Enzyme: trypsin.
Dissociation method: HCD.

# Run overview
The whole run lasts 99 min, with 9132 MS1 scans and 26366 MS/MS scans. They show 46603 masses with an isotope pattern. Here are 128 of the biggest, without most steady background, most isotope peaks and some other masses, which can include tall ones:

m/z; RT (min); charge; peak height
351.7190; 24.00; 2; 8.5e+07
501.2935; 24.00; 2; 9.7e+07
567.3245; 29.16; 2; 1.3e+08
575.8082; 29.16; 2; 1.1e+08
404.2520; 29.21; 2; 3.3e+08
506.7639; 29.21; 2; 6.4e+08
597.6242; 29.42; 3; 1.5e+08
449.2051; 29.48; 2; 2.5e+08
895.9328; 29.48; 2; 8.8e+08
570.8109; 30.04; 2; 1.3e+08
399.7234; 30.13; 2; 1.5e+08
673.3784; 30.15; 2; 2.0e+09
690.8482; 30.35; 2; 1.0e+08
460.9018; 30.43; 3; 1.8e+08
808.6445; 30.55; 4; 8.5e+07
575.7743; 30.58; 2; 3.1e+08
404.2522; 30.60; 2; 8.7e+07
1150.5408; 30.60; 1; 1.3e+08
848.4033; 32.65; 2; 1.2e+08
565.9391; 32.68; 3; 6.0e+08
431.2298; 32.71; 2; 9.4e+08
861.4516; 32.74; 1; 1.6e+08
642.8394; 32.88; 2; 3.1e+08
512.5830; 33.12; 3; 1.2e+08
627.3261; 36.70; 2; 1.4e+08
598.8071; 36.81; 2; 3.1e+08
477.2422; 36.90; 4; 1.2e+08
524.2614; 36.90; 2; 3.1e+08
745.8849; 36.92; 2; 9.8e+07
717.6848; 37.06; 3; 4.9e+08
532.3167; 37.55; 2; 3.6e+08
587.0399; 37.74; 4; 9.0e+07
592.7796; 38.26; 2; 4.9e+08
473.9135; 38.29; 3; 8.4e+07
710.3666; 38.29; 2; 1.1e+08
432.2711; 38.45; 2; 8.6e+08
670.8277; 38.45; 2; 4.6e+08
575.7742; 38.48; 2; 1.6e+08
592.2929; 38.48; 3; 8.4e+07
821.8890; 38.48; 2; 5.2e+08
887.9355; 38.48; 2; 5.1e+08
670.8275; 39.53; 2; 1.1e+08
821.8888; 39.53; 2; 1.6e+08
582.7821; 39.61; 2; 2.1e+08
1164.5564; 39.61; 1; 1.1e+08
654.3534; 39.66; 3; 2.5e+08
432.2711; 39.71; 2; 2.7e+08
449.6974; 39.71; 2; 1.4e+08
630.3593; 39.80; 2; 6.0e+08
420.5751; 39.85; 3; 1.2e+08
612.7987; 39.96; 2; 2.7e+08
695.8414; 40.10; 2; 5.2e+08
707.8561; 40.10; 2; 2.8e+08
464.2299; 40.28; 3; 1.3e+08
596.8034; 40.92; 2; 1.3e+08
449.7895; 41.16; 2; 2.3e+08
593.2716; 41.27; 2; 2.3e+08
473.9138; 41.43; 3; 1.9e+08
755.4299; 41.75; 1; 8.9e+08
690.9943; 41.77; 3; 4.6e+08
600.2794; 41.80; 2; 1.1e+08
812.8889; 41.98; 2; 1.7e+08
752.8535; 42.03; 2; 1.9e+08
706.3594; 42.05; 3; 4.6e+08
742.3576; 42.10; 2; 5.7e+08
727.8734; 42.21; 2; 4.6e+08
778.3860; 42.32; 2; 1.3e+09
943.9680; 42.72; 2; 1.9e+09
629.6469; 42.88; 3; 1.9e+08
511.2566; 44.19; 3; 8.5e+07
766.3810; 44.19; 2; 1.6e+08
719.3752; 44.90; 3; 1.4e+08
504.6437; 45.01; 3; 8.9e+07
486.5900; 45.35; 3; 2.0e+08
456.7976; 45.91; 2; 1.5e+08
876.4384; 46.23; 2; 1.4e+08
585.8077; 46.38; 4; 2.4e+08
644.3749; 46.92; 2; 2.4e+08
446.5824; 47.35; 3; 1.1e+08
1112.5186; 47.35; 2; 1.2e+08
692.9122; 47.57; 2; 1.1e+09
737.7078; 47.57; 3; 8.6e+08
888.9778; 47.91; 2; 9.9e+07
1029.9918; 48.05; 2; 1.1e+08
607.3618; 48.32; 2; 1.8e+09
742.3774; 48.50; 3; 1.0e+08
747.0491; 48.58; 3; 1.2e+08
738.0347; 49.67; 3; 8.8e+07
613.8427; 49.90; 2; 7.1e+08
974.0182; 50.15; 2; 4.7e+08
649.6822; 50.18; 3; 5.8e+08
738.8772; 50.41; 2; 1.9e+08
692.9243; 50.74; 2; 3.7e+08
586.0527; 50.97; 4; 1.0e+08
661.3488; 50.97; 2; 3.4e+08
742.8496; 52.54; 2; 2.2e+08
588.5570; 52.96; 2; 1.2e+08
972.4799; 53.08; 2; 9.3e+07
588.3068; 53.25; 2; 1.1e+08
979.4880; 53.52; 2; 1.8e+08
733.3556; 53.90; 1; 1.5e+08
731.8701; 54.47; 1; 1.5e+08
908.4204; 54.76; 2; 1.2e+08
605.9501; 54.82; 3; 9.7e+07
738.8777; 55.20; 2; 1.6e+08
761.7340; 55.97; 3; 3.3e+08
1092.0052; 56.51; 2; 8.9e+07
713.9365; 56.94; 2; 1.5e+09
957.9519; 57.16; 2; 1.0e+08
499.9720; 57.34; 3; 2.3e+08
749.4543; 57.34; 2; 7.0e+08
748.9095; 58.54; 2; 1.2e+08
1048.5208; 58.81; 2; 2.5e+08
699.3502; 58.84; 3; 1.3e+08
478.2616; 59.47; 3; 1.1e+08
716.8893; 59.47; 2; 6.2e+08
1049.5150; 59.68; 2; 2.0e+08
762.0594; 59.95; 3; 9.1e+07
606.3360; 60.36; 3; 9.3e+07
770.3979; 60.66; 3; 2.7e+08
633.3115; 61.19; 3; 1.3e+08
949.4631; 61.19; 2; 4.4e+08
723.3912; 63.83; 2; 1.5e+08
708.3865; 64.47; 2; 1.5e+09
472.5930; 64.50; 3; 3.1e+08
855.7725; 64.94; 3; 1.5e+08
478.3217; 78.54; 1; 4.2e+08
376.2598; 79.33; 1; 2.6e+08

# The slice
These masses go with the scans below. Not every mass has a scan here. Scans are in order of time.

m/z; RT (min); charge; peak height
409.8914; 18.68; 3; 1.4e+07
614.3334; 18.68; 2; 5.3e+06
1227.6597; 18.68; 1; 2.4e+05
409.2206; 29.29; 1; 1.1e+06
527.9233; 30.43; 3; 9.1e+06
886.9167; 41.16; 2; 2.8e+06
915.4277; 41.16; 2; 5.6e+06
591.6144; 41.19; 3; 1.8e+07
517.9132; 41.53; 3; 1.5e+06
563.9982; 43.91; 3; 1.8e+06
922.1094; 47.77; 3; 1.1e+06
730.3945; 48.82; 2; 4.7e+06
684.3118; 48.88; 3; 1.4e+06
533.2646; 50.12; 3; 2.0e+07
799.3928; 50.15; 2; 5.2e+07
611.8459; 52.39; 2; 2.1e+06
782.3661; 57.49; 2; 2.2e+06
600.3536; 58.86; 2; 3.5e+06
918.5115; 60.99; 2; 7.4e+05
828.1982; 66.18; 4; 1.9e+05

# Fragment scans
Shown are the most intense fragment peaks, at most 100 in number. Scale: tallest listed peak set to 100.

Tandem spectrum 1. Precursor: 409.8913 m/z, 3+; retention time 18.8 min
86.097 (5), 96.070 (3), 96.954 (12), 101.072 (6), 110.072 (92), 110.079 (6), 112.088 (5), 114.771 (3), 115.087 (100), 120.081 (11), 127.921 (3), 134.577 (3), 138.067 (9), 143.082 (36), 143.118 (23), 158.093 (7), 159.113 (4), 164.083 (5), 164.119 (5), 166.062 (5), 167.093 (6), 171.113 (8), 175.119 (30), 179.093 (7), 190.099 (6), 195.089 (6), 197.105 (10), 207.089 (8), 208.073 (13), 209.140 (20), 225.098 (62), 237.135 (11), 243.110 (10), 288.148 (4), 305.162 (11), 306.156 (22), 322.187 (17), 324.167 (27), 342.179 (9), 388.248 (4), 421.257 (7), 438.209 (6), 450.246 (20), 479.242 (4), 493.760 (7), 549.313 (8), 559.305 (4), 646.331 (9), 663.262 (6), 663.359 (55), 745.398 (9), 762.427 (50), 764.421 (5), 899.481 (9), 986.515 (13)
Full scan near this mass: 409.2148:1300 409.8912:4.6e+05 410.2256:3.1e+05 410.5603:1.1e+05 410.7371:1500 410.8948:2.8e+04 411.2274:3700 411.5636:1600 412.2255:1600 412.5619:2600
Matched peaks: y1 +R 175.119; y2 +F 322.187; y3 +V 421.257; y4 +Q 549.313; y5 +N 663.359; y6 +V 762.427; y7 +H 899.481; y7^2 450.246; y8 +S 986.515; y8^2 493.760; b2 +AA 143.082; y1-NH3 158.093; y2-NH3 305.162; y5-NH3 646.331; y6-NH3 745.398; a2 115.087; int(AV-CO) 143.118; int(AV) 171.113; int(SH-CO) 197.105; int(SH-H2O) 207.089; int(HV-CO) 209.140; int(SH) 225.098; int(HV) 237.135; int(NQ) 243.110; int(VSH-H2O) 306.156; int(VSH) 324.167; int(VNQ) 342.179; int(SHVN) 438.209; Q immonium 101.072; H immonium 110.072; R-NH3 immonium 112.088; F immonium 120.081
Top hit: AAVSHVNQVFR [very high, 99%]

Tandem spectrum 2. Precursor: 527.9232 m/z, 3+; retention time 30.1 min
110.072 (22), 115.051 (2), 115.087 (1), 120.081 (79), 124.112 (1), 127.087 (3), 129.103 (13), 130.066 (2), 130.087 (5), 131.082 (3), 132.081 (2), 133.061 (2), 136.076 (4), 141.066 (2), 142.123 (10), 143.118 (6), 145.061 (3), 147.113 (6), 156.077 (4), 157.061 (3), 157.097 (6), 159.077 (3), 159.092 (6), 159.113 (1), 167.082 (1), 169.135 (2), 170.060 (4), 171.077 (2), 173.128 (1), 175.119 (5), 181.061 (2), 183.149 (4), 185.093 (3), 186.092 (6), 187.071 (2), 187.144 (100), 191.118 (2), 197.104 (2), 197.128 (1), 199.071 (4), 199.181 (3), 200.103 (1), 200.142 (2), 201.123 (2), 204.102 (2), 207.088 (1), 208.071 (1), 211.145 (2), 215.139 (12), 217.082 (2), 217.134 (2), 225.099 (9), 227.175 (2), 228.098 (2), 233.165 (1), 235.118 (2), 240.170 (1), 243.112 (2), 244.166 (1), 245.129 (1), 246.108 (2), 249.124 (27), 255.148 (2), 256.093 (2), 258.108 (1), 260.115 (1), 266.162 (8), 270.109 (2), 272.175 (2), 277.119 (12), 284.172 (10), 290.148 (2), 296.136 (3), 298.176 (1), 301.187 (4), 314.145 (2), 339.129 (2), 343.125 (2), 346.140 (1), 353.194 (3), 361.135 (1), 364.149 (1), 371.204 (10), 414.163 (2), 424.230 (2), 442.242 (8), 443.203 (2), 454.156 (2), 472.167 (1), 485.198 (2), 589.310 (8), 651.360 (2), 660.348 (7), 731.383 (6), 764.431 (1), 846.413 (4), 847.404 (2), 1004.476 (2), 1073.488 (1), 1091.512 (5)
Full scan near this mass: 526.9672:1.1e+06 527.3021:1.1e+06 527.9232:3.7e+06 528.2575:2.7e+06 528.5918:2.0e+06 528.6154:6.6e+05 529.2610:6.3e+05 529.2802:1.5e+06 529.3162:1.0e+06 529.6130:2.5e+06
Matched peaks: y1 +K 147.113; y2 +H 284.172; y3 +S 371.204; y4 +A 442.242; y5 +F 589.310; y6 +A 660.348; y7 +A 731.383; y8 +D 846.413; y10 +GT 1004.476; y11 +S 1091.512; b2 +TI 215.139; y1-H2O 129.103; y1-NH3 130.087; y2-H2O 266.162; y3-H2O 353.194; y4-H2O 424.230; b2-H2O 197.128; a2 187.144; int(GT-CO) 131.082; int(GT-H2O) 141.066; int(SG) 145.061; int(GT) 159.077; int(DA) 187.071; int(SH-CO) 197.104; int(ES-H2O) 199.071; int(SH-H2O) 207.088; int(ES) 217.082; int(SH) 225.099; int(SGT-H2O) 228.098; int(SGT) 246.108; int(FE-CO) 249.124; int(DAA) 258.108; int(FE) 277.119; int(AAF) 290.148; int(ASH) 296.136; int(FES-H2O) 346.140; int(SGTD) 361.135; int(FES) 364.149; int(FASH) 443.203; H immonium 110.072; F immonium 120.081
Top hit: TIFESGTDAAFASHK [very high, 99%]

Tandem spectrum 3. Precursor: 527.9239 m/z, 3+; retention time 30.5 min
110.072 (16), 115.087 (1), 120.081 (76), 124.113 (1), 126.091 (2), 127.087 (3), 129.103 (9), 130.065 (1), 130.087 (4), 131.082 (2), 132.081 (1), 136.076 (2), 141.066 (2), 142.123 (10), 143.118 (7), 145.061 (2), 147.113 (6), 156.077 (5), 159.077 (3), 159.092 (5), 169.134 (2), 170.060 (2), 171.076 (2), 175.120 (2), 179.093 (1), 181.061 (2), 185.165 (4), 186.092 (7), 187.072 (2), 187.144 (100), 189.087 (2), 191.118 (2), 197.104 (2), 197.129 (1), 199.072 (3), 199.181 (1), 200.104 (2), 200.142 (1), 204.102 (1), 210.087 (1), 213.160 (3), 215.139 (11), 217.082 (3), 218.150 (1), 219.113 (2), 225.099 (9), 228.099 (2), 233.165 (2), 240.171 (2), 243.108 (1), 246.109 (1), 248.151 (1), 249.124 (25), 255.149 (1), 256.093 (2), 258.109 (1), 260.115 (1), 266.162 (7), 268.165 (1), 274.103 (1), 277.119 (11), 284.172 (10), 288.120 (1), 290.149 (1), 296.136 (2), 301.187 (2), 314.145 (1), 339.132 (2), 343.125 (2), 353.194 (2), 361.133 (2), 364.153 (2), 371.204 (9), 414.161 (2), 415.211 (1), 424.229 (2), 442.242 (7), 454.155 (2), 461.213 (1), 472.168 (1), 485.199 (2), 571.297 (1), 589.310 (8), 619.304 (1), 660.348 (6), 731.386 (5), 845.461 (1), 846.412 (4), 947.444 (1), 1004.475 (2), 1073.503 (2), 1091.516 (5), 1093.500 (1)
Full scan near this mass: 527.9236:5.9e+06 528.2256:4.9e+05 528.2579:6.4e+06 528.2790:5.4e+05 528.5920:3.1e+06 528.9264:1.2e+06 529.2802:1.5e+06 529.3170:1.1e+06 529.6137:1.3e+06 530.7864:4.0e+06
Same precursor as scan 2 and at about the same time. Shared peaks include that scan's y3, y4, y5, y6, y7, y8, y10 and y11.
Matched peaks: y1 +K 147.113; y2 +H 284.172; y3 +S 371.204; y4 +A 442.242; y5 +F 589.310; y6 +A 660.348; y7 +A 731.386; y8 +D 846.412; y10 +GT 1004.475; y11 +S 1091.516; b2 +TI 215.139; y1-H2O 129.103; y1-NH3 130.087; y2-H2O 266.162; y3-H2O 353.194; y4-H2O 424.229; y5-H2O 571.297; y11-H2O 1073.503; b2-H2O 197.129; a2 187.144; int(GT-CO) 131.082; int(GT-H2O) 141.066; int(SG) 145.061; int(GT) 159.077; int(DA) 187.072; int(ES-CO) 189.087; int(AF-CO) 191.118; int(SH-CO) 197.104; int(ES-H2O) 199.072; int(ES) 217.082; int(AF) 219.113; int(SH) 225.099; int(SGT-H2O) 228.099; int(SGT) 246.109; int(FE-CO) 249.124; int(ESG-H2O) 256.093; int(DAA) 258.109; int(ESG) 274.103; int(FE) 277.119; int(TDA) 288.120; int(AAF) 290.149; int(ASH) 296.136; int(FES) 364.153; H immonium 110.072; F immonium 120.081
Top hit: TIFESGTDAAFASHK [very high, 99%]

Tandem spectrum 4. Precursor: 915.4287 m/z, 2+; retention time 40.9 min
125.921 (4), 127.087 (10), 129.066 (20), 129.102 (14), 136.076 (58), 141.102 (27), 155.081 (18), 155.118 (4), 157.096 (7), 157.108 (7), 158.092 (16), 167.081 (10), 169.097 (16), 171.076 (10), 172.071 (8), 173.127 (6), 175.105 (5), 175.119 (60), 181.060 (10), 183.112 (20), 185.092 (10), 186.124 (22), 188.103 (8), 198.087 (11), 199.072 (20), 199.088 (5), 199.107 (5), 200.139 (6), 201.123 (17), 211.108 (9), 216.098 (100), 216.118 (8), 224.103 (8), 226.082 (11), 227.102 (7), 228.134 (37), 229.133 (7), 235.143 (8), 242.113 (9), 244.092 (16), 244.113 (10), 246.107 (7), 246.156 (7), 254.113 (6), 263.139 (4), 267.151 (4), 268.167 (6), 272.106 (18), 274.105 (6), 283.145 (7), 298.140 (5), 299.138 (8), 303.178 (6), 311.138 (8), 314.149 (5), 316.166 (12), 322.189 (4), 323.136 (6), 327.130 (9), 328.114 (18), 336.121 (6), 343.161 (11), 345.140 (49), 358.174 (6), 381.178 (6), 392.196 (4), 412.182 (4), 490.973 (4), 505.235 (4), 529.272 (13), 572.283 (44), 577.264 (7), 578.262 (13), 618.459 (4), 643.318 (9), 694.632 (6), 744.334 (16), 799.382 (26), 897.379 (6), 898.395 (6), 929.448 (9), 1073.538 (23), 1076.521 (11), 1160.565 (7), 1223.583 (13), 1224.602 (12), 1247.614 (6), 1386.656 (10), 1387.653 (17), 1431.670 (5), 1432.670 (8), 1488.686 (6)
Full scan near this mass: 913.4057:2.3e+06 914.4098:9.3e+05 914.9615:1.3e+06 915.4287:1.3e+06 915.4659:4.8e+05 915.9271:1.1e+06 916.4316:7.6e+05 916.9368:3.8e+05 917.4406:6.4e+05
Matched peaks: y1 +R 175.119; y2 +A 246.156; y4 +YY 572.283; y6 +GD 744.334; y7 +K[+57.0215] 929.448; y8 +F 1076.521; y9 +F 1223.583; y10 +Y 1386.656; b2 +TN 216.098; b3 +E 345.140; y1-H2O 157.108; y1-NH3 158.092; y2-NH3 229.133; y3-NH3 392.196; b2-H2O 198.087; b2-NH3 199.072; b3-H2O 327.130; b3-NH3 328.114; a2 188.103; int(NE-H2O) 226.082; int(VY-CO) 235.143; int(NE) 244.092; int(VY) 263.139; int(YF-CO) 283.145; int(YF) 311.138; int(GDY) 336.121; int(NEV) 343.161; int(K[+57.0215]GD) 358.174; Y immonium 136.076
Top hit: TNEVYFFK[+57.0215]GDYYAR [moderate, 70%] / other [very low, 30%]

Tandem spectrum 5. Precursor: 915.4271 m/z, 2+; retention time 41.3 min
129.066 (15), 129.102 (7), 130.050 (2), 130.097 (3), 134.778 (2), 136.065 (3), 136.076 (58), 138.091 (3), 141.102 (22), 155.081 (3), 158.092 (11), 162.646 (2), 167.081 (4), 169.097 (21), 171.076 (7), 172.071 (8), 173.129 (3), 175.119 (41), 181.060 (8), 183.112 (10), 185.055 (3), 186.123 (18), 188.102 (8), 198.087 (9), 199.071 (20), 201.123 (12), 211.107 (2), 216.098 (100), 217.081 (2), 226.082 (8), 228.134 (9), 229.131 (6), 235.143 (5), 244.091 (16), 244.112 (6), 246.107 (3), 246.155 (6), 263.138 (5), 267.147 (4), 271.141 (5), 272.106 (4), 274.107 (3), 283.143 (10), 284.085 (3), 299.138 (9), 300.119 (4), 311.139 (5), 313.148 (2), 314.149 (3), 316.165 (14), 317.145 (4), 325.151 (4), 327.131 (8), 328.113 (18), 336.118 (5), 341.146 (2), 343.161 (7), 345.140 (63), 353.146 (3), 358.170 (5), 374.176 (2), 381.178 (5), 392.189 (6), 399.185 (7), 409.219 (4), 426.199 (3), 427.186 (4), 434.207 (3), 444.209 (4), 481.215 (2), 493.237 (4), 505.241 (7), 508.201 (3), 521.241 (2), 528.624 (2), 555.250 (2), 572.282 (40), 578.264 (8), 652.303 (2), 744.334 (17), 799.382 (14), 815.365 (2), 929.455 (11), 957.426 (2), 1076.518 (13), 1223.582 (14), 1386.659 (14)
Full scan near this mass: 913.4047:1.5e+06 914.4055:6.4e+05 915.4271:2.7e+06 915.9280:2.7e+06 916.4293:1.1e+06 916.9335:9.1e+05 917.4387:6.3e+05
Matched peaks: y1 +R 175.119; y2 +A 246.155; y3 +Y 409.219; y4 +Y 572.282; y6 +GD 744.334; y7 +K[+57.0215] 929.455; y8 +F 1076.518; y9 +F 1223.582; y10 +Y 1386.659; b2 +TN 216.098; b3 +E 345.140; b4 +V 444.209; y1-NH3 158.092; y2-NH3 229.131; y3-NH3 392.189; y4-NH3 555.250; b2-H2O 198.087; b2-NH3 199.071; b3-H2O 327.131; b3-NH3 328.113; b4-H2O 426.199; b4-NH3 427.186; a2 188.102; a3 317.145; int(NE-H2O) 226.082; int(VY-CO) 235.143; int(NE) 244.091; int(VY) 263.138; int(YF-CO) 283.143; int(YF) 311.139; int(NEV-H2O) 325.151; int(GDY) 336.118; int(NEV) 343.161; int(K[+57.0215]GD) 358.170; int(FK[+57.0215]GD) 505.241; Y immonium 136.076
Top hit: TNEVYFFK[+57.0215]GDYYAR [moderate, 75%] / other [very low, 25%]

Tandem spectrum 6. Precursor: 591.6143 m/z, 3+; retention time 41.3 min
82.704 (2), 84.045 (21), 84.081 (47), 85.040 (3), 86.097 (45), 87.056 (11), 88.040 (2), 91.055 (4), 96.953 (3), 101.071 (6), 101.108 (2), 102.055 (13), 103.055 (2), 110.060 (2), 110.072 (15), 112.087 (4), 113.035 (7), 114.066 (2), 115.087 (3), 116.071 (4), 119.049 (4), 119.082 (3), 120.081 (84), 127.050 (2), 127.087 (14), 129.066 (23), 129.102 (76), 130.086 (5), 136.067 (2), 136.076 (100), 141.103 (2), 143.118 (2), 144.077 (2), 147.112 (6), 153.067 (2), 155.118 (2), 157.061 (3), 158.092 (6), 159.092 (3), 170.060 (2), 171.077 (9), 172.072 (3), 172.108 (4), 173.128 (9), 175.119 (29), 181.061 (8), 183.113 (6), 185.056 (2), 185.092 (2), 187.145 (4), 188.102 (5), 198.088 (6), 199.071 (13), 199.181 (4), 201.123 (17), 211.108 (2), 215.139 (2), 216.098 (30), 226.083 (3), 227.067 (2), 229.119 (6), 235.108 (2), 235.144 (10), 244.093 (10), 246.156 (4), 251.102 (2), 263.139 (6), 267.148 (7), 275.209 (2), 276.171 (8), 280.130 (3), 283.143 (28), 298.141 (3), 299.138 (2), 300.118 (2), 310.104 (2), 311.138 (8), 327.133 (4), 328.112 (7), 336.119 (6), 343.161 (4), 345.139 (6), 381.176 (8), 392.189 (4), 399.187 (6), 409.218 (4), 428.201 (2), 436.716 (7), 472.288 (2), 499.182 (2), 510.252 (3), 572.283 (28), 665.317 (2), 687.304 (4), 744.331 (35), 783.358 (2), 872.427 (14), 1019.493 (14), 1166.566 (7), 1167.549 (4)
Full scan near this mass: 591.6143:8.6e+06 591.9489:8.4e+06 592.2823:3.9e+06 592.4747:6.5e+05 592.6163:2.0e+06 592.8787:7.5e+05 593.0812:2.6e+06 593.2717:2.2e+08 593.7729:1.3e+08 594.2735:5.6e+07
Matched peaks: y1 +R 175.119; y2 +A 246.156; y3 +Y 409.218; y4 +Y 572.283; y5 +D 687.304; y6 +G 744.331; y7 +K 872.427; y7^2 436.716; y8 +F 1019.493; y8^2 510.252; y9 +F 1166.566; y10^2 +Y 665.317; b2 +TN 216.098; b3 +E 345.139; y1-NH3 158.092; y3-NH3 392.189; y7-NH3^2 428.201; b2-H2O 198.088; b2-NH3 199.071; b3-H2O 327.133; b3-NH3 328.112; a2 188.102; int(EV-CO) 201.123; int(EV-H2O) 211.108; int(NE-H2O) 226.083; int(EV) 229.119; int(YA) 235.108; int(VY-CO) 235.144; int(NE) 244.093; int(VY) 263.139; int(FK) 276.171; int(YF-CO) 283.143; int(YF) 311.138; int(GDY) 336.119; int(NEV) 343.161; int(GDYY) 499.182; E-H2O immonium 84.045; K-NH3 immonium 84.081; N immonium 87.056; D immonium 88.040; K immonium 101.108; E immonium 102.055; R-NH3 immonium 112.087; F immonium 120.081; Y immonium 136.076
Top hit: TNEVYFFKGDYYAR [very high, 99%]

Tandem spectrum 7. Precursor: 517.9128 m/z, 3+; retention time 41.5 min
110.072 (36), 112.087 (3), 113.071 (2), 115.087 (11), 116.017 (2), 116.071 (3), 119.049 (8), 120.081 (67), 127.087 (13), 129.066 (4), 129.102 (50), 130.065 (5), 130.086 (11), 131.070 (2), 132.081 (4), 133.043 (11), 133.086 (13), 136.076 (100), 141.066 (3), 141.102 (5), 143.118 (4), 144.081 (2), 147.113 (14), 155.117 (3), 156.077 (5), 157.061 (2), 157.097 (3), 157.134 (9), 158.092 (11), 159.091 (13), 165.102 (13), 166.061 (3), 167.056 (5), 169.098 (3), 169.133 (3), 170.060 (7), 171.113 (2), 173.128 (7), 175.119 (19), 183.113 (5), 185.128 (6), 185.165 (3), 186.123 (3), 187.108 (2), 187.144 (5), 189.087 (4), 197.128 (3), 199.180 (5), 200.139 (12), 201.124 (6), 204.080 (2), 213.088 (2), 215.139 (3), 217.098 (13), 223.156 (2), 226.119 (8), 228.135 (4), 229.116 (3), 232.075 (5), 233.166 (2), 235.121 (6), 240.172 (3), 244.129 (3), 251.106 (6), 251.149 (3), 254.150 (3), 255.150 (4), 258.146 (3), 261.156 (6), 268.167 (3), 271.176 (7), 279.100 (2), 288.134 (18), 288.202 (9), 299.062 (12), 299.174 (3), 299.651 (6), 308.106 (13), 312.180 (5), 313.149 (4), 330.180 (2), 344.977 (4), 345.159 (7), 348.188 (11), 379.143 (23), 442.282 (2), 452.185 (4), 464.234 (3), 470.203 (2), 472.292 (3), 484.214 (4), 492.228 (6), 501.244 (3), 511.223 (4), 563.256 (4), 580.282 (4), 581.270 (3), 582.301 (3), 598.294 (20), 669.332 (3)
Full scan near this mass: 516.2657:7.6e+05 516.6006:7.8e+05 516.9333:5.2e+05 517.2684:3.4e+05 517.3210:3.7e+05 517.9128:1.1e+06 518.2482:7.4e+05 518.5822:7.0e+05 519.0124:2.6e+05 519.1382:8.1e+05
Matched peaks: y1 +K 147.113; y2 +N 261.156; y3 +S 348.188; y4 +H[+15.9949] 501.244; y5 +P 598.294; y5^2 299.651; y6 +A 669.332; b2 +FC[+57.0215] 308.106; b3 +A 379.143; b4 +L 492.228; y1-H2O 129.102; y1-NH3 130.086; y2-NH3 244.129; y3-H2O 330.180; y4-NH3 484.214; y5-H2O 580.282; y5-NH3 581.270; a4 464.234; int(AP-CO) 141.102; int(AL-CO) 157.134; int(AP) 169.098; int(AL) 185.128; int(ID-CO) 201.124; int(C[+57.0215]A-CO) 204.080; int(ID) 229.116; int(C[+57.0215]A) 232.075; int(DY) 279.100; int(C[+57.0215]AL) 345.159; int(PH[+15.9949]SN) 452.185; H immonium 110.072; F immonium 120.081; C(cam) immonium 133.043; Y immonium 136.076
Top hit: FC[+57.0215]ALIDYAPH[+15.9949]SNK [moderate, 65%] / FC[+57.0215]ALIDYAP[+15.9949]HSNK [very low, 10%] / other [very low, 25%]

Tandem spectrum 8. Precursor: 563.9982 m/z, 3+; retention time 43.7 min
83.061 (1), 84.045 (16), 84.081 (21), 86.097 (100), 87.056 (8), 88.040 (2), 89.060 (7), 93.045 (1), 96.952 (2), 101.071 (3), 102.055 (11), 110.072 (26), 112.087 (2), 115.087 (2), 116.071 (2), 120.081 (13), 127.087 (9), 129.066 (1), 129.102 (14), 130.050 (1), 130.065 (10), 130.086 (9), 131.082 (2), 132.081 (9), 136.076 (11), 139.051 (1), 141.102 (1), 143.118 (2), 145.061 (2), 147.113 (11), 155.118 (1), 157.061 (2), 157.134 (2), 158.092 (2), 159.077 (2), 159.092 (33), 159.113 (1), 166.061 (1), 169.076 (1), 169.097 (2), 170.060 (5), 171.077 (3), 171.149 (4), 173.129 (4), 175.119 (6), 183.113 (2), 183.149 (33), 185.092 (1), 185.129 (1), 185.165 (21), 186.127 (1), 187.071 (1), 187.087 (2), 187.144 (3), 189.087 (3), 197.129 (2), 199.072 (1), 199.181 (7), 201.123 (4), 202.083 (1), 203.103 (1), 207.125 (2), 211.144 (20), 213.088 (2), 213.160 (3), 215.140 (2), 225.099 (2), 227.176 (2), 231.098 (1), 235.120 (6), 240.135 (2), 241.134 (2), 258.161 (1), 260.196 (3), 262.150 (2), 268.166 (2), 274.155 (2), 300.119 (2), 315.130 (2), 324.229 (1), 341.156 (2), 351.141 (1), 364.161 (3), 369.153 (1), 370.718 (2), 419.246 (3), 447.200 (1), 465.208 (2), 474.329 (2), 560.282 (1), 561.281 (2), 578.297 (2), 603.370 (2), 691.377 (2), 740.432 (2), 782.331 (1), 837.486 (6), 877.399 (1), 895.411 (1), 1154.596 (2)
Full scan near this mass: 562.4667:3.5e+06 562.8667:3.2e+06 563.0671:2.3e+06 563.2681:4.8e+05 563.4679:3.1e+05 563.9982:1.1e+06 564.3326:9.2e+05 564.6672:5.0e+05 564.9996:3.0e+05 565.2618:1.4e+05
Matched peaks: y1 +K 147.113; y2 +L 260.196; y3^2 +L 187.144; y4 +T 474.329; y5 +E 603.370; y6 +H 740.432; y6^2 370.718; y7 +P 837.486; y7^2 419.246; y10 +STE 1154.596; b2 +VI 213.160; y1-H2O 129.102; y1-NH3 130.086; a2 185.165; int(IPL) 324.229; int(EPH) 364.161; int(TEPH) 465.208; int(PHETL) 578.297; int(PHETLL) 691.377; E-H2O immonium 84.045; K-NH3 immonium 84.081; L/I immonium 86.097; E immonium 102.055; H immonium 110.072
Top hit: VIPLISTEPHETLLK [very high, 99%]

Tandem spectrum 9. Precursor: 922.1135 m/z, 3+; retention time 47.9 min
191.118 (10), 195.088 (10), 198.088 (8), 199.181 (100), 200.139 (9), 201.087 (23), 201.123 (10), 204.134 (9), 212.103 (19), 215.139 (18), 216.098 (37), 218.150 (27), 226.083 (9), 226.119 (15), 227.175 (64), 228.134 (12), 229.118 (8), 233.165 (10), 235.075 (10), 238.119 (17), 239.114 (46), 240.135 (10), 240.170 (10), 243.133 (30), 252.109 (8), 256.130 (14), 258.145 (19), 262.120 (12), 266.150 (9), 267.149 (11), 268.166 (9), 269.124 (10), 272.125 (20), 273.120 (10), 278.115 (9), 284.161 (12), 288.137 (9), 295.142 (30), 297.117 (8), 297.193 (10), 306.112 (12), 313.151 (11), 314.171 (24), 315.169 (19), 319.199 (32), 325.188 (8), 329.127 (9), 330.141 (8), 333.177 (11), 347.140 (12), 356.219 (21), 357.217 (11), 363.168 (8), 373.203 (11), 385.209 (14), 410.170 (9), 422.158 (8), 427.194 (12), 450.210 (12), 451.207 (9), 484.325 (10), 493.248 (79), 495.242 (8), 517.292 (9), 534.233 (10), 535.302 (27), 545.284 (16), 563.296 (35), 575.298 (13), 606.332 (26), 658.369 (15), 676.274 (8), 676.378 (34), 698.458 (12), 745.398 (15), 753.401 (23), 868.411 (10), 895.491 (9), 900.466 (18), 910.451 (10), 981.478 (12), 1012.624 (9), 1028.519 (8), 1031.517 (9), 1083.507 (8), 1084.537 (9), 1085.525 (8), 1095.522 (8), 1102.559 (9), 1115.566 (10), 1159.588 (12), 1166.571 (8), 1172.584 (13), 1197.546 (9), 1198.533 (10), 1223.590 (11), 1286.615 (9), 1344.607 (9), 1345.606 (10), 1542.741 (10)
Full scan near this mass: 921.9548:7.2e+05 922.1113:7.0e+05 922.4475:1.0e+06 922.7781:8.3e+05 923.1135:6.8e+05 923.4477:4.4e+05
Matched peaks: y2 +AK 218.150; y3 +T 319.199; y4 +C[+71.0371] 493.248; y5 +I 606.332; y6 +F 753.401; y7 +F 900.466; y8 +Q 1028.519; y9 +S 1115.566; y10 +G 1172.584; y11 +N 1286.615; b2 +HT 239.114; b5 +GPG 450.210; b6 +I 563.296; b7 +L 676.378; b9 +SM[+15.9949] 910.451; b10 +A 981.478; b11 +N 1095.522; b12 +A 1166.571; b13 +G 1223.590; y2-H2O 200.139; y2-NH3 201.123; y4-H2O^2 238.119; b6-H2O 545.284; b7-H2O 658.369; b8-H2O 745.398; b8-H2O^2 373.203; b13-CH4SO 1159.588; a6 535.302; int(GPG) 212.103; int(AGP) 226.119; int(TGP) 256.130; int(PGI) 268.166; int(GTN) 273.120; int(SM[+15.9949]A) 306.112; int(TGPG) 313.151; int(GPGI) 325.188; int(C[+71.0371]TA-H2O) 329.127; int(GTNG) 330.141; int(C[+71.0371]TA) 347.140; int(SQF) 363.168; int(PGTNG) 427.194
Top hit: HTGPGILSM[+15.9949]ANAGPGTNGSQFFIC[+71.0371]TAK [high, 90%]

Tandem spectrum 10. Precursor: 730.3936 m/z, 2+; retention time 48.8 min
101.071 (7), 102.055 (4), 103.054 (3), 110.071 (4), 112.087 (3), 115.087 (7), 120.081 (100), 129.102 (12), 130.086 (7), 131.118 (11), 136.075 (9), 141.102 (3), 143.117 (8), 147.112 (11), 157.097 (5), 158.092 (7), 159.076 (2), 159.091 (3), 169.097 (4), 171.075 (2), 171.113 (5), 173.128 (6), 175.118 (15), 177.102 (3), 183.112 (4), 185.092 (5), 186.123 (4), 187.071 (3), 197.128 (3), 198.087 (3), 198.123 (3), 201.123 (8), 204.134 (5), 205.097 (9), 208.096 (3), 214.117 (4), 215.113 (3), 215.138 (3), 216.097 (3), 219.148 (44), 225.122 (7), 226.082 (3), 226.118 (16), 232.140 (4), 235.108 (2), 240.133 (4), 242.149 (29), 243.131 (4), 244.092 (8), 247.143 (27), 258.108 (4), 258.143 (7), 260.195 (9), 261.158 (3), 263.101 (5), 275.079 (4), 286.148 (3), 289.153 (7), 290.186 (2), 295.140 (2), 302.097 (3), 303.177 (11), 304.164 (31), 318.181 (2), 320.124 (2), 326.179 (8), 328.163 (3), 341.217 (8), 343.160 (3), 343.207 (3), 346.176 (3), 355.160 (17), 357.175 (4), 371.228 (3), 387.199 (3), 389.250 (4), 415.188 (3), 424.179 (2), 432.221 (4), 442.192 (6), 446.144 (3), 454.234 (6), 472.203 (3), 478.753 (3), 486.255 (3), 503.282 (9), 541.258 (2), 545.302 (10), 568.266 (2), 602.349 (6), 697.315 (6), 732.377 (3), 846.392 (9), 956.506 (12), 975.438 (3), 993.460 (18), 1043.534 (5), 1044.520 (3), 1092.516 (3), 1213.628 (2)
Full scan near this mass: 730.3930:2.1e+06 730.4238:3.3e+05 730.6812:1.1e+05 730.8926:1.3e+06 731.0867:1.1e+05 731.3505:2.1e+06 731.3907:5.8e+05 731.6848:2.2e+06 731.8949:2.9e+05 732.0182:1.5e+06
Matched peaks: y1 +K 147.112; y2 +L 260.195; y4 +NE 503.282; y5 +V 602.349; y8 +PQE 956.506; y8^2 478.753; y9 +S 1043.534; y11 +GL 1213.628; b2 +VF 247.143; b3 +G 304.164; y1-H2O 129.102; y1-NH3 130.086; y3-H2O 371.228; y4-NH3 486.255; a2 219.148; int(GLS-H2O) 240.133; int(GLS) 258.143; int(FGL) 318.181; int(EVN) 343.160; int(PQE) 355.160; int(QEV) 357.175; int(SPQE) 442.192; int(EVNE) 472.203; int(PQEVN) 568.266; int(PQEVNE) 697.315; Q immonium 101.071; E immonium 102.055; F immonium 120.081
Top hit: VFGLSPQEVNELK [very high, 99%]

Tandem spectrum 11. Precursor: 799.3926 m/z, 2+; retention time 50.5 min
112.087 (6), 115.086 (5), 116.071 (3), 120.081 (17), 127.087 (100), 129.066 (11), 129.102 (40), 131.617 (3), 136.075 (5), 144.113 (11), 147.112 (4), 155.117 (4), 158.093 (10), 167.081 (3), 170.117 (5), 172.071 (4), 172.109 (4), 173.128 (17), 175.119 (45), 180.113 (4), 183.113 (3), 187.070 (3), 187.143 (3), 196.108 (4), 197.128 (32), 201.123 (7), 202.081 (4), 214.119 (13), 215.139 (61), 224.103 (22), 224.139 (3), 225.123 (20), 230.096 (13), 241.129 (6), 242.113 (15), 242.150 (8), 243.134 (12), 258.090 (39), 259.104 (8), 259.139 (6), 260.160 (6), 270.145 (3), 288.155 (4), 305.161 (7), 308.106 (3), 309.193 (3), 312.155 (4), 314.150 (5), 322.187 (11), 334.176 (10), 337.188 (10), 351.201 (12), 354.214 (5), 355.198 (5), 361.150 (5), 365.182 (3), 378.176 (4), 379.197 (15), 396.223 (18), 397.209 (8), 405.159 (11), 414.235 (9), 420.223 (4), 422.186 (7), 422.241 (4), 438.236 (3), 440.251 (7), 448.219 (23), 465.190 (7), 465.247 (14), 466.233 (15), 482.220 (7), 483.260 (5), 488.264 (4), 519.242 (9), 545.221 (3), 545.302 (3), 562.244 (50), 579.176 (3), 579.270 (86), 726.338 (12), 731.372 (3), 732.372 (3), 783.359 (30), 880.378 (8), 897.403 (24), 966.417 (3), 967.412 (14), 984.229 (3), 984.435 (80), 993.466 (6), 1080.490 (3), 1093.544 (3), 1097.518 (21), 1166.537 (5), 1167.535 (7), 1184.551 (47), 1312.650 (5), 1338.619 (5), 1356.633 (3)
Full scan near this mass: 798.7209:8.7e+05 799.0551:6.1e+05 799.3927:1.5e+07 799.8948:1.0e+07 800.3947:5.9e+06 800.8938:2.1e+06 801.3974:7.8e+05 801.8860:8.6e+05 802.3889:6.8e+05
Matched peaks: y1 +R 175.119; y2 +F 322.187; y3 +C[+57.0215] 482.220; y4 +P 579.270; y5 +F 726.338; y6 +G 783.359; y7 +N 897.403; y8 +S 984.435; y9 +I 1097.518; y10 +S 1184.551; b2 +EI 243.134; b3 +K[+43.0058] 414.235; y1-NH3 158.093; y2-NH3 305.161; y3-NH3 465.190; y4-NH3 562.244; y7-NH3 880.378; y8-H2O 966.417; y8-NH3 967.412; y9-NH3 1080.490; y10-H2O 1166.537; y10-NH3 1167.535; y11-NH3 1338.619; b2-H2O 225.123; b3-H2O 396.223; b3-NH3 397.209; b4-H2O 483.260; a2 215.139; int(NG) 172.071; int(SI-CO) 173.128; int(SI-H2O) 183.113; int(SI) 201.123; int(SN) 202.081; int(PC[+57.0215]-CO) 230.096; int(K[+43.0058]S-H2O) 241.129; int(PC[+57.0215]) 258.090; int(SNG) 259.104; int(K[+43.0058]S) 259.139; int(SIS-H2O) 270.145; int(SIS) 288.155; int(C[+57.0215]F) 308.106; int(FPC[+57.0215]) 405.159; R-NH3 immonium 112.087; F immonium 120.081
Top hit: EIK[+43.0058]SISNGFPC[+57.0215]FR [high, 90%]

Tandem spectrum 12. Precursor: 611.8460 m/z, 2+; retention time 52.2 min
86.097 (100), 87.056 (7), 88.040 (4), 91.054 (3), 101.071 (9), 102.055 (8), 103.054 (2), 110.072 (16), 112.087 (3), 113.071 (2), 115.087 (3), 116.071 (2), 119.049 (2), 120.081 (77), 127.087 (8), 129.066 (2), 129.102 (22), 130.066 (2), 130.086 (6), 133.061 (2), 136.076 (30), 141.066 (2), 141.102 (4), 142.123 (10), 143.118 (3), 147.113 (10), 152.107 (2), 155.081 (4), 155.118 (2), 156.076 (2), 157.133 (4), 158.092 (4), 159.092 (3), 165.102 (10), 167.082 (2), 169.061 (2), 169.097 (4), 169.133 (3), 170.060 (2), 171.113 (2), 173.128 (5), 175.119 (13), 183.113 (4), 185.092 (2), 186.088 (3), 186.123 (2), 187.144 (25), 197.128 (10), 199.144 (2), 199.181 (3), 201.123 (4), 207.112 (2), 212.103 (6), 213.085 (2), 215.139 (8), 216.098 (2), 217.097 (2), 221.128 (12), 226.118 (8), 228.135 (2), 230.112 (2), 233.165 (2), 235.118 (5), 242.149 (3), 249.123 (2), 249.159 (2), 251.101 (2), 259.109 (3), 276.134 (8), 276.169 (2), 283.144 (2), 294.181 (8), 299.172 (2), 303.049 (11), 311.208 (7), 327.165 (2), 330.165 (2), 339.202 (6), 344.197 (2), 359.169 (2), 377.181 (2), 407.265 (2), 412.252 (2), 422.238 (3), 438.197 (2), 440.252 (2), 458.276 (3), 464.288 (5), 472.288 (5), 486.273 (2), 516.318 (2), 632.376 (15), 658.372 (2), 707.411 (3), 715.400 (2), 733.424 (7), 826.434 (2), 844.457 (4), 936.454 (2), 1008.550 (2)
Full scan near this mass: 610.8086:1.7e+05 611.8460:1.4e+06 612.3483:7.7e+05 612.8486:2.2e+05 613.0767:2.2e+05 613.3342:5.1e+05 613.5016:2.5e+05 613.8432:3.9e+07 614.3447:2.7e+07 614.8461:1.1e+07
Matched peaks: y1 +K 147.113; y2 +F 294.181; y3 +L 407.265; y4 +G 464.288; y6 +PA 632.376; y7 +T 733.424; y9 +FQ 1008.550; b2 +IT 215.139; y1-H2O 129.102; y1-NH3 130.086; y2-H2O 276.169; y8-NH3 844.457; y8-H2O^2 422.238; b2-H2O 197.128; b3-H2O 344.197; a2 187.144; int(AG) 129.066; int(PA-CO) 141.102; int(GL-CO) 143.118; int(PA) 169.097; int(GL) 171.113; int(QT-H2O) 212.103; int(TF-CO) 221.128; int(PAG) 226.118; int(QT) 230.112; int(AGL) 242.149; int(TF) 249.123; int(FQ) 276.134; int(QTP) 327.165; int(PAGL) 339.202; int(TFQ-H2O) 359.169; int(TFQ) 377.181; int(PAGLF) 486.273; L/I immonium 86.097; Q immonium 101.071; F immonium 120.081
Top hit: ITFQTPAGLFK [very high, 99%]

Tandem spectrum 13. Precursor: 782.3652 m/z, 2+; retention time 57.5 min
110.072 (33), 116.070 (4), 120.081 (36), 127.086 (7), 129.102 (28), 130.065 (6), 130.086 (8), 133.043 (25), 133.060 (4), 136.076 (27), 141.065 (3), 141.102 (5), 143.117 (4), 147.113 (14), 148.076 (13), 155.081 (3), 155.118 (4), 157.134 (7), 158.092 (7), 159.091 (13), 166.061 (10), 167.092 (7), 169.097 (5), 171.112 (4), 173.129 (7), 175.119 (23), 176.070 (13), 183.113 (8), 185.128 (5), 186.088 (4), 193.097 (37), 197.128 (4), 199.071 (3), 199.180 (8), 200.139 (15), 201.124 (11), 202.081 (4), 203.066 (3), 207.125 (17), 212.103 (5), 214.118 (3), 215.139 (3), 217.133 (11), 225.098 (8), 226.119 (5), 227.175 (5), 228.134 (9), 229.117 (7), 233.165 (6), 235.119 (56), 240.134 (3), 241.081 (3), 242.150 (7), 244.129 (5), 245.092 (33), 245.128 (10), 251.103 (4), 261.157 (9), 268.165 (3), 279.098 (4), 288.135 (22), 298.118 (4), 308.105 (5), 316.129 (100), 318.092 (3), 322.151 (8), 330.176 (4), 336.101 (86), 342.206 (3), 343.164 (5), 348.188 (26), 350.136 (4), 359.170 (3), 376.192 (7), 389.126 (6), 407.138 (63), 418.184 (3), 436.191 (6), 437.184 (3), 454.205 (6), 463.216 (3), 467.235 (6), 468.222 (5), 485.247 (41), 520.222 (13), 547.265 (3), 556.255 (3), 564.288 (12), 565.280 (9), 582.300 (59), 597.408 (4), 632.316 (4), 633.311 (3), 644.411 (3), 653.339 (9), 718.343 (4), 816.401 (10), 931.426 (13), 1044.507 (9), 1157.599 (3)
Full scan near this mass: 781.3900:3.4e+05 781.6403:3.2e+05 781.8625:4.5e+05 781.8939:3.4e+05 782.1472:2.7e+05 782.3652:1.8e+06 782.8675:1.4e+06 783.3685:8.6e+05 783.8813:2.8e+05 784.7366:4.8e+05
Matched peaks: y1 +K 147.113; y2 +N 261.157; y3 +S 348.188; y4 +H 485.247; y5 +P 582.300; y6 +A 653.339; y7 +Y 816.401; y8 +D 931.426; y9 +I 1044.507; y10 +L 1157.599; b1 +[+27.9949]-F 176.070; b2 +C[+57.0215] 336.101; b3 +A 407.138; b4 +L 520.222; b5 +I 633.311; y1-H2O 129.102; y1-NH3 130.086; y2-NH3 244.129; y3-H2O 330.176; y4-H2O 467.235; y4-NH3 468.222; y5-H2O 564.288; b2-H2O 318.092; b3-H2O 389.126; a1 148.076; a2 308.105; int(AP-CO) 141.102; int(AL-CO) 157.134; int(AP) 169.097; int(AL) 185.128; int(LI-CO) 199.180; int(ID-CO) 201.124; int(SN) 202.081; int(PH-CO) 207.125; int(HS) 225.098; int(LI) 227.175; int(ID) 229.117; int(PH) 235.119; int(DY-CO) 251.103; int(DY) 279.098; int(PHS) 322.151; int(DYA) 350.136; int(PHSN) 436.191; int(IDYA) 463.216; H immonium 110.072; F immonium 120.081; C(cam) immonium 133.043; Y immonium 136.076
Top hit: [+27.9949]-FC[+57.0215]ALIDYAPHSNK [high, 90%]

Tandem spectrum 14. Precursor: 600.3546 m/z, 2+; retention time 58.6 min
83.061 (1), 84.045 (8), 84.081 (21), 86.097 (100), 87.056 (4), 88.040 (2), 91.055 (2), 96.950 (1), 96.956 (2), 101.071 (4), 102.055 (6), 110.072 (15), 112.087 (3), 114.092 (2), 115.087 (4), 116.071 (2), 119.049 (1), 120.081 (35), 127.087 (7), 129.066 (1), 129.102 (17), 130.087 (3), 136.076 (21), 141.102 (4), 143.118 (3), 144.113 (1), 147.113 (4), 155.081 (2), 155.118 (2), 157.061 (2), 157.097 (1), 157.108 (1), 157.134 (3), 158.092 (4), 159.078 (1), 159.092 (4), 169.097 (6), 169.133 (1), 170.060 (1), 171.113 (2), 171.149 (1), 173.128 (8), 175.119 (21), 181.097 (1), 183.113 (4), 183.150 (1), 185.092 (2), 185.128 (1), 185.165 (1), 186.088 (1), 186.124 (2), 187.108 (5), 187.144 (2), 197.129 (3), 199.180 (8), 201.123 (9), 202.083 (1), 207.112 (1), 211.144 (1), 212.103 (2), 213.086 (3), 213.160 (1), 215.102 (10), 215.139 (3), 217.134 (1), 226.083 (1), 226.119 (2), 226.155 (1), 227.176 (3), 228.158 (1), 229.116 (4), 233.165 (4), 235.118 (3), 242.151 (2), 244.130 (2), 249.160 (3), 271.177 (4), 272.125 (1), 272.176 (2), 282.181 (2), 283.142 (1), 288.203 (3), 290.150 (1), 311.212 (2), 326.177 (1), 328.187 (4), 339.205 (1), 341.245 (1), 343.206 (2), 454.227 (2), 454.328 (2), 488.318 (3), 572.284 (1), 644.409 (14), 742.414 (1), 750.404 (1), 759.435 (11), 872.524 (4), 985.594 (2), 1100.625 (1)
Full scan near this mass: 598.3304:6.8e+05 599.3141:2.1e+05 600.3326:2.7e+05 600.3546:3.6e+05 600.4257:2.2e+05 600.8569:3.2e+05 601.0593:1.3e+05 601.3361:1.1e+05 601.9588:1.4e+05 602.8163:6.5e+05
Matched peaks: y1 +R 175.119; y2 +I 288.203; y4 +SI 488.318; y6 +GV 644.409; y7 +D 759.435; y8 +L 872.524; y9 +L 985.594; y10 +D 1100.625; b2 +VD 215.102; b3 +L 328.187; y1-H2O 157.108; y1-NH3 158.092; y2-NH3 271.177; y7-NH3 742.414; a2 187.108; int(GVS-H2O) 226.119; int(GVS) 244.130; int(DGV) 272.125; L/I immonium 86.097; D immonium 88.040; R-NH3 immonium 112.087
Top hit: VDLLDGVSIIR [very high, 99%]

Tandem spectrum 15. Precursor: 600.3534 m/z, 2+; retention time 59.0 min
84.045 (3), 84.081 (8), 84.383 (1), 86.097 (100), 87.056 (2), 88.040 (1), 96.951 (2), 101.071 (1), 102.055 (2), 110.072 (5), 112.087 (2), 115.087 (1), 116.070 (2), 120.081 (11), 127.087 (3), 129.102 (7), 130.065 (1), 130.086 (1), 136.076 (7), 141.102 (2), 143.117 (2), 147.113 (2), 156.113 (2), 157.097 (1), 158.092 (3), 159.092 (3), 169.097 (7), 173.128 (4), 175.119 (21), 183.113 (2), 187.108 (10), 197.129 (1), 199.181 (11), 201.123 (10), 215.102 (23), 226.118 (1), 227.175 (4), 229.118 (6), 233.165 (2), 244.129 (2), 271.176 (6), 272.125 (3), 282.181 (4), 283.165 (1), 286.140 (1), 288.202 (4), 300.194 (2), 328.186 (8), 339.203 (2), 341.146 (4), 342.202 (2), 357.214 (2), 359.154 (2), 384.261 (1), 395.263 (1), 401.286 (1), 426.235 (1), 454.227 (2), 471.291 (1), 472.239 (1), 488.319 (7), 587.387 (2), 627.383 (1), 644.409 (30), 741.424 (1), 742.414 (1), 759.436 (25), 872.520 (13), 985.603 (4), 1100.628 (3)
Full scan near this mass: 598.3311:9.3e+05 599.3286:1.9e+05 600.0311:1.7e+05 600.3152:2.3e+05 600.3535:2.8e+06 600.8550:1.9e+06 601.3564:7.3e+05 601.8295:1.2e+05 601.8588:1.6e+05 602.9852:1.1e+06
Same precursor as scan 14 and at about the same time. Recurring here: scan 14's y1, y2, y4, y6, y7, y8, y9 and y10.
Matched peaks: y1 +R 175.119; y2 +I 288.202; y3 +I 401.286; y4 +S 488.319; y5 +V 587.387; y6 +G 644.409; y7 +D 759.436; y8 +L 872.520; y9 +L 985.603; y10 +D 1100.628; b2 +VD 215.102; b3 +L 328.186; y1-NH3 158.092; y2-NH3 271.176; y3-NH3 384.261; y4-NH3 471.291; y6-NH3 627.383; y7-H2O 741.424; y7-NH3 742.414; a2 187.108; a3 300.194; int(GV-CO) 129.102; int(GV) 157.097; int(SI-CO) 173.128; int(SI-H2O) 183.113; int(LL-CO) 199.181; int(SI) 201.123; int(GVS-H2O) 226.118; int(LL) 227.175; int(DL) 229.118; int(GVS) 244.129; int(DGV) 272.125; int(LDG) 286.140; int(DLL) 342.202; int(GVSI) 357.214; int(DGVS) 359.154; L/I immonium 86.097; D immonium 88.040; R-NH3 immonium 112.087
Top hit: VDLLDGVSIIR [very high, 99%]

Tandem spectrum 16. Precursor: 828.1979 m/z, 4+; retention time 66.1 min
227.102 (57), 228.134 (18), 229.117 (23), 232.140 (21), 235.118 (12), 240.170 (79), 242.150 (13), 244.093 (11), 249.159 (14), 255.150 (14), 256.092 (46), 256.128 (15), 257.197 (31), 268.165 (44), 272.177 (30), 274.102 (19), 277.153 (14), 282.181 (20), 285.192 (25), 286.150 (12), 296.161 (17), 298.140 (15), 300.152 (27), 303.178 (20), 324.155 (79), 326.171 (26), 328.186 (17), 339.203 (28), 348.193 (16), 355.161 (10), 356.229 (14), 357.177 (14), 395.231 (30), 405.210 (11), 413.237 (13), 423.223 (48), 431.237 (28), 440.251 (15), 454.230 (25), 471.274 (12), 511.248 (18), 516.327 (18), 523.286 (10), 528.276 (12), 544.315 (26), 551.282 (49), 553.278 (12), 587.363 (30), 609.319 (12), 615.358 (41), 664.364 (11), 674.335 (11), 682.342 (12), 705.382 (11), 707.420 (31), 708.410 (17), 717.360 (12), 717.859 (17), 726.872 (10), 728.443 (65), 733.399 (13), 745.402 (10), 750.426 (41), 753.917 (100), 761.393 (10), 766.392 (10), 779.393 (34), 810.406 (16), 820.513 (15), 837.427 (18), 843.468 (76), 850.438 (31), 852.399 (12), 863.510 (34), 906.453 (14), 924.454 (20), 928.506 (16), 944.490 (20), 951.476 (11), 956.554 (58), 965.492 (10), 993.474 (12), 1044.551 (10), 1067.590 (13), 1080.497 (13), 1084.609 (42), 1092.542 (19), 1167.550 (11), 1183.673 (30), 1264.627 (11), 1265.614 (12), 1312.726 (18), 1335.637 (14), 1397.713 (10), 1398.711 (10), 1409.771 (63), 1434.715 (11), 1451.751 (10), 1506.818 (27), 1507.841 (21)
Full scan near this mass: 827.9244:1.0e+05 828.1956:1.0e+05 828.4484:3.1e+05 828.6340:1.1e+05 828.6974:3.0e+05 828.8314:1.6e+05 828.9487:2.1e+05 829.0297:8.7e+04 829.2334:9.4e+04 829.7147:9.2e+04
Matched peaks: y2 +QR 303.178; y3 +Q 431.237; y4 +L 544.315; y5 +A 615.358; y6 +I 728.443; y7 +D 843.468; y8 +I 956.554; y9 +Q 1084.609; y10 +V 1183.673; y11 +E 1312.726; y12 +P 1409.771; y12^2 705.382; y13 +P 1506.818; y13^2 753.917; b2 +K[+43.0058]L 285.192; b3 +A 356.229; b5 +GD 528.276; b15^2 810.406; y2-NH3 286.150; y7-H2O^2 413.237; y9-NH3 1067.590; y13-NH3^2 745.402; b2-NH3 268.165; b3-NH3 339.203; b5-NH3 511.248; b5-NH3^2 256.128; b11-H2O^2 609.319; b12-NH3^2 674.335; b13-NH3 1434.715; b13-H2O^2 717.360; b13-NH3^2 717.859; b14-NH3^2 766.392; a2 257.197; int(PE) 227.102; int(NL) 228.134; int(VE) 229.117; int(QI) 242.150; int(AGD) 244.093; int(PAL) 282.181; int(DIA) 300.152; int(PPE) 324.155; int(PEV) 326.171; int(EVQ) 357.177; int(PPEV) 423.223; int(PEVQ) 454.230; int(PPEVQ) 551.282; int(PPEVQI) 664.364; int(PEVQID) 682.342
Top hit: K[+43.0058]LAGDPNLHFVESPALAPPEVQIDIALQQR [moderate, 75%] / [+43.0058]-KLAGDPNLHFVESPALAPPEVQIDIALQQR [very low, 5%] / [+43.0058]-KLAGDPNLHFVESPALAPPEVQIDLALQQR [very low, 5%]

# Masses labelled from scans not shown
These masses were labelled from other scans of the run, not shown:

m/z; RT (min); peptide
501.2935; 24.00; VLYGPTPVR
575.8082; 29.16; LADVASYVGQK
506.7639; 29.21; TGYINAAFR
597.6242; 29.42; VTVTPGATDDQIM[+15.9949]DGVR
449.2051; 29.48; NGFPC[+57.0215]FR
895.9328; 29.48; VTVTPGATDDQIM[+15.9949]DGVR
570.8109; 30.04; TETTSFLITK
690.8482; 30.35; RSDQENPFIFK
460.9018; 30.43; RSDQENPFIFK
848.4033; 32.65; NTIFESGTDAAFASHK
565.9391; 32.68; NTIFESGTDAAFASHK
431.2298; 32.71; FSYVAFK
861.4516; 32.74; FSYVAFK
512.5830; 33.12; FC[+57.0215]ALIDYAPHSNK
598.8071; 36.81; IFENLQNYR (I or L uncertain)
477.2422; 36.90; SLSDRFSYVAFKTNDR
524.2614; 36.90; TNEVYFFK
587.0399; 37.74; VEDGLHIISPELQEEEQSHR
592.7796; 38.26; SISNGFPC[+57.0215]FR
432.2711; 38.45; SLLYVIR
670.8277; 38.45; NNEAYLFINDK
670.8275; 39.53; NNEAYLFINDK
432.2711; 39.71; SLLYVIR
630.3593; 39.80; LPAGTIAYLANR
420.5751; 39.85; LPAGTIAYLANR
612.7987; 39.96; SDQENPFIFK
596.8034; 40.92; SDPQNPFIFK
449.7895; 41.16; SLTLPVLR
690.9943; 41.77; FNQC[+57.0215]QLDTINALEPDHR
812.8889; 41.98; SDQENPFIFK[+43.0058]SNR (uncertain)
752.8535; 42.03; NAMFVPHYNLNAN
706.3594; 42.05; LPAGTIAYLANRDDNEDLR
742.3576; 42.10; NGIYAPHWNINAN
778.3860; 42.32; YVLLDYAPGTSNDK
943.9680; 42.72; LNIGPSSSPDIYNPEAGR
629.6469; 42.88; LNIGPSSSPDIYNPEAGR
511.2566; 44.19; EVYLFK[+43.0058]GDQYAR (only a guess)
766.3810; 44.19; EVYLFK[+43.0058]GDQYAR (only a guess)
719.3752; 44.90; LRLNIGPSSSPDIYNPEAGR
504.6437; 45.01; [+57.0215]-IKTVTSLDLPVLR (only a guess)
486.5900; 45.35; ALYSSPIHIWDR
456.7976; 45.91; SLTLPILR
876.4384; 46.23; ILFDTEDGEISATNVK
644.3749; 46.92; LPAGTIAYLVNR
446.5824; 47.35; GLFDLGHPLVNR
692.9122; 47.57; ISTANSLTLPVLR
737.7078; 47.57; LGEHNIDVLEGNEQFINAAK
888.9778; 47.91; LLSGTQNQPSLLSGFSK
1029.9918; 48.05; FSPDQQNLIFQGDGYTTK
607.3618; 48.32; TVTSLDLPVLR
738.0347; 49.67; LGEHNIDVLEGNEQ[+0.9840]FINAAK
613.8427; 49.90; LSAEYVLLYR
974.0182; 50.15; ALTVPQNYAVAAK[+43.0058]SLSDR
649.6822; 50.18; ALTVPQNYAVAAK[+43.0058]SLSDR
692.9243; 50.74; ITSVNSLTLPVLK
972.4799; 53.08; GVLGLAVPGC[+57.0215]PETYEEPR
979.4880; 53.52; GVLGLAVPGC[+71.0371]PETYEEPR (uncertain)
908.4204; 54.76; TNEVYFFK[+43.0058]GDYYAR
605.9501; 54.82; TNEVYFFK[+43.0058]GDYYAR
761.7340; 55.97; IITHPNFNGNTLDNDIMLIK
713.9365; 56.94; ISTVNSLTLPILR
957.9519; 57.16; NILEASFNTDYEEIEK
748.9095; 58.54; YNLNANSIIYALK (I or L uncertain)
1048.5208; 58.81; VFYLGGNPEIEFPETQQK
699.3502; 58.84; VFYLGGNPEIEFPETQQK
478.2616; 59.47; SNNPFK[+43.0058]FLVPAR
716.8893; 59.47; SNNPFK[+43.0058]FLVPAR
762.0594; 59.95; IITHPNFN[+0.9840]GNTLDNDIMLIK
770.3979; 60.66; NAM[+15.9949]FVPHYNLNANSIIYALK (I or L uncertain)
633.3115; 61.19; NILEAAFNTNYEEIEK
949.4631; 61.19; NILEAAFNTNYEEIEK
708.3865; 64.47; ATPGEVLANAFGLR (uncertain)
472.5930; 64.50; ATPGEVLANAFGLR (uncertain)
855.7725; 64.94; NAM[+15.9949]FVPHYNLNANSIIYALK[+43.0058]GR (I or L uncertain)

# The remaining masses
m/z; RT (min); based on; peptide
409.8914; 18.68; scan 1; AAVSHVNQVFR
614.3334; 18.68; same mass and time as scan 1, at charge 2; AAVSHVNQVFR
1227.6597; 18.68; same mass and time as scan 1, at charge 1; AAVSHVNQVFR
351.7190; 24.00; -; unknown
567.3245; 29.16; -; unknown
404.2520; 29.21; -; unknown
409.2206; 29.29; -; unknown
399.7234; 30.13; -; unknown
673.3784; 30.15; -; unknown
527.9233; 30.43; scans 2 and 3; TIFESGTDAAFASHK
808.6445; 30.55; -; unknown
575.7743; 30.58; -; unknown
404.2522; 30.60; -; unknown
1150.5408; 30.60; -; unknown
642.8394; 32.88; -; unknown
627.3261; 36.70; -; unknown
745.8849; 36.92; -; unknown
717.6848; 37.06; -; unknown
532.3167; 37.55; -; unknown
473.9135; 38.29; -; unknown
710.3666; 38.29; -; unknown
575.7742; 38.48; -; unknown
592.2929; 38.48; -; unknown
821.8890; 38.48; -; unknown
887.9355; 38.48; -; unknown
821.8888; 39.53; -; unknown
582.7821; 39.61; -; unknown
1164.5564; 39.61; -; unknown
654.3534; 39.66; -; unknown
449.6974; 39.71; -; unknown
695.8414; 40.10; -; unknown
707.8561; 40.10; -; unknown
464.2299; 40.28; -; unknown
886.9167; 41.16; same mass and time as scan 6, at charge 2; TNEVYFFKGDYYAR
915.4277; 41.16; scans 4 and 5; TNEVYFFK[+57.0215]GDYYAR (uncertain)
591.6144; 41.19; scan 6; TNEVYFFKGDYYAR
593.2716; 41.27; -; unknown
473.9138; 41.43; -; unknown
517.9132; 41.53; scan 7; FC[+57.0215]ALIDYAPH[+15.9949]SNK (uncertain)
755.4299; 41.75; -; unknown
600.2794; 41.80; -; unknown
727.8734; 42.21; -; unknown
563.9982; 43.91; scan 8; VIPLISTEPHETLLK
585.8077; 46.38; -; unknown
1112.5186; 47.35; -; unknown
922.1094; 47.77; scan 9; HTGPGILSM[+15.9949]ANAGPGTNGSQFFIC[+71.0371]TAK
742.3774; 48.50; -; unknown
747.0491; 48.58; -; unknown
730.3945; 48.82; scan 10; VFGLSPQEVNELK
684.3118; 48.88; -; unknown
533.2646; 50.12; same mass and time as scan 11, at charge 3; EIK[+43.0058]SISNGFPC[+57.0215]FR
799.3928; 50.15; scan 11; EIK[+43.0058]SISNGFPC[+57.0215]FR
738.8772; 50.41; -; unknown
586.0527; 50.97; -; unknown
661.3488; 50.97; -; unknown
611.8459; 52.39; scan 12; ITFQTPAGLFK
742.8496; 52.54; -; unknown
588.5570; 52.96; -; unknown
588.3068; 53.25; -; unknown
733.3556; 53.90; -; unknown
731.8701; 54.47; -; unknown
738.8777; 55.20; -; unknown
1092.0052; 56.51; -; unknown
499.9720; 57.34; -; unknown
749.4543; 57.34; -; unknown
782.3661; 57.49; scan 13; [+27.9949]-FC[+57.0215]ALIDYAPHSNK
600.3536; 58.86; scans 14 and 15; VDLLDGVSIIR
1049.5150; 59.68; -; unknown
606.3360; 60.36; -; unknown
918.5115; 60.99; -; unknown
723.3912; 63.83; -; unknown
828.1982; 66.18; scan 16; K[+43.0058]LAGDPNLHFVESPALAPPEVQIDIALQQR (site uncertain)
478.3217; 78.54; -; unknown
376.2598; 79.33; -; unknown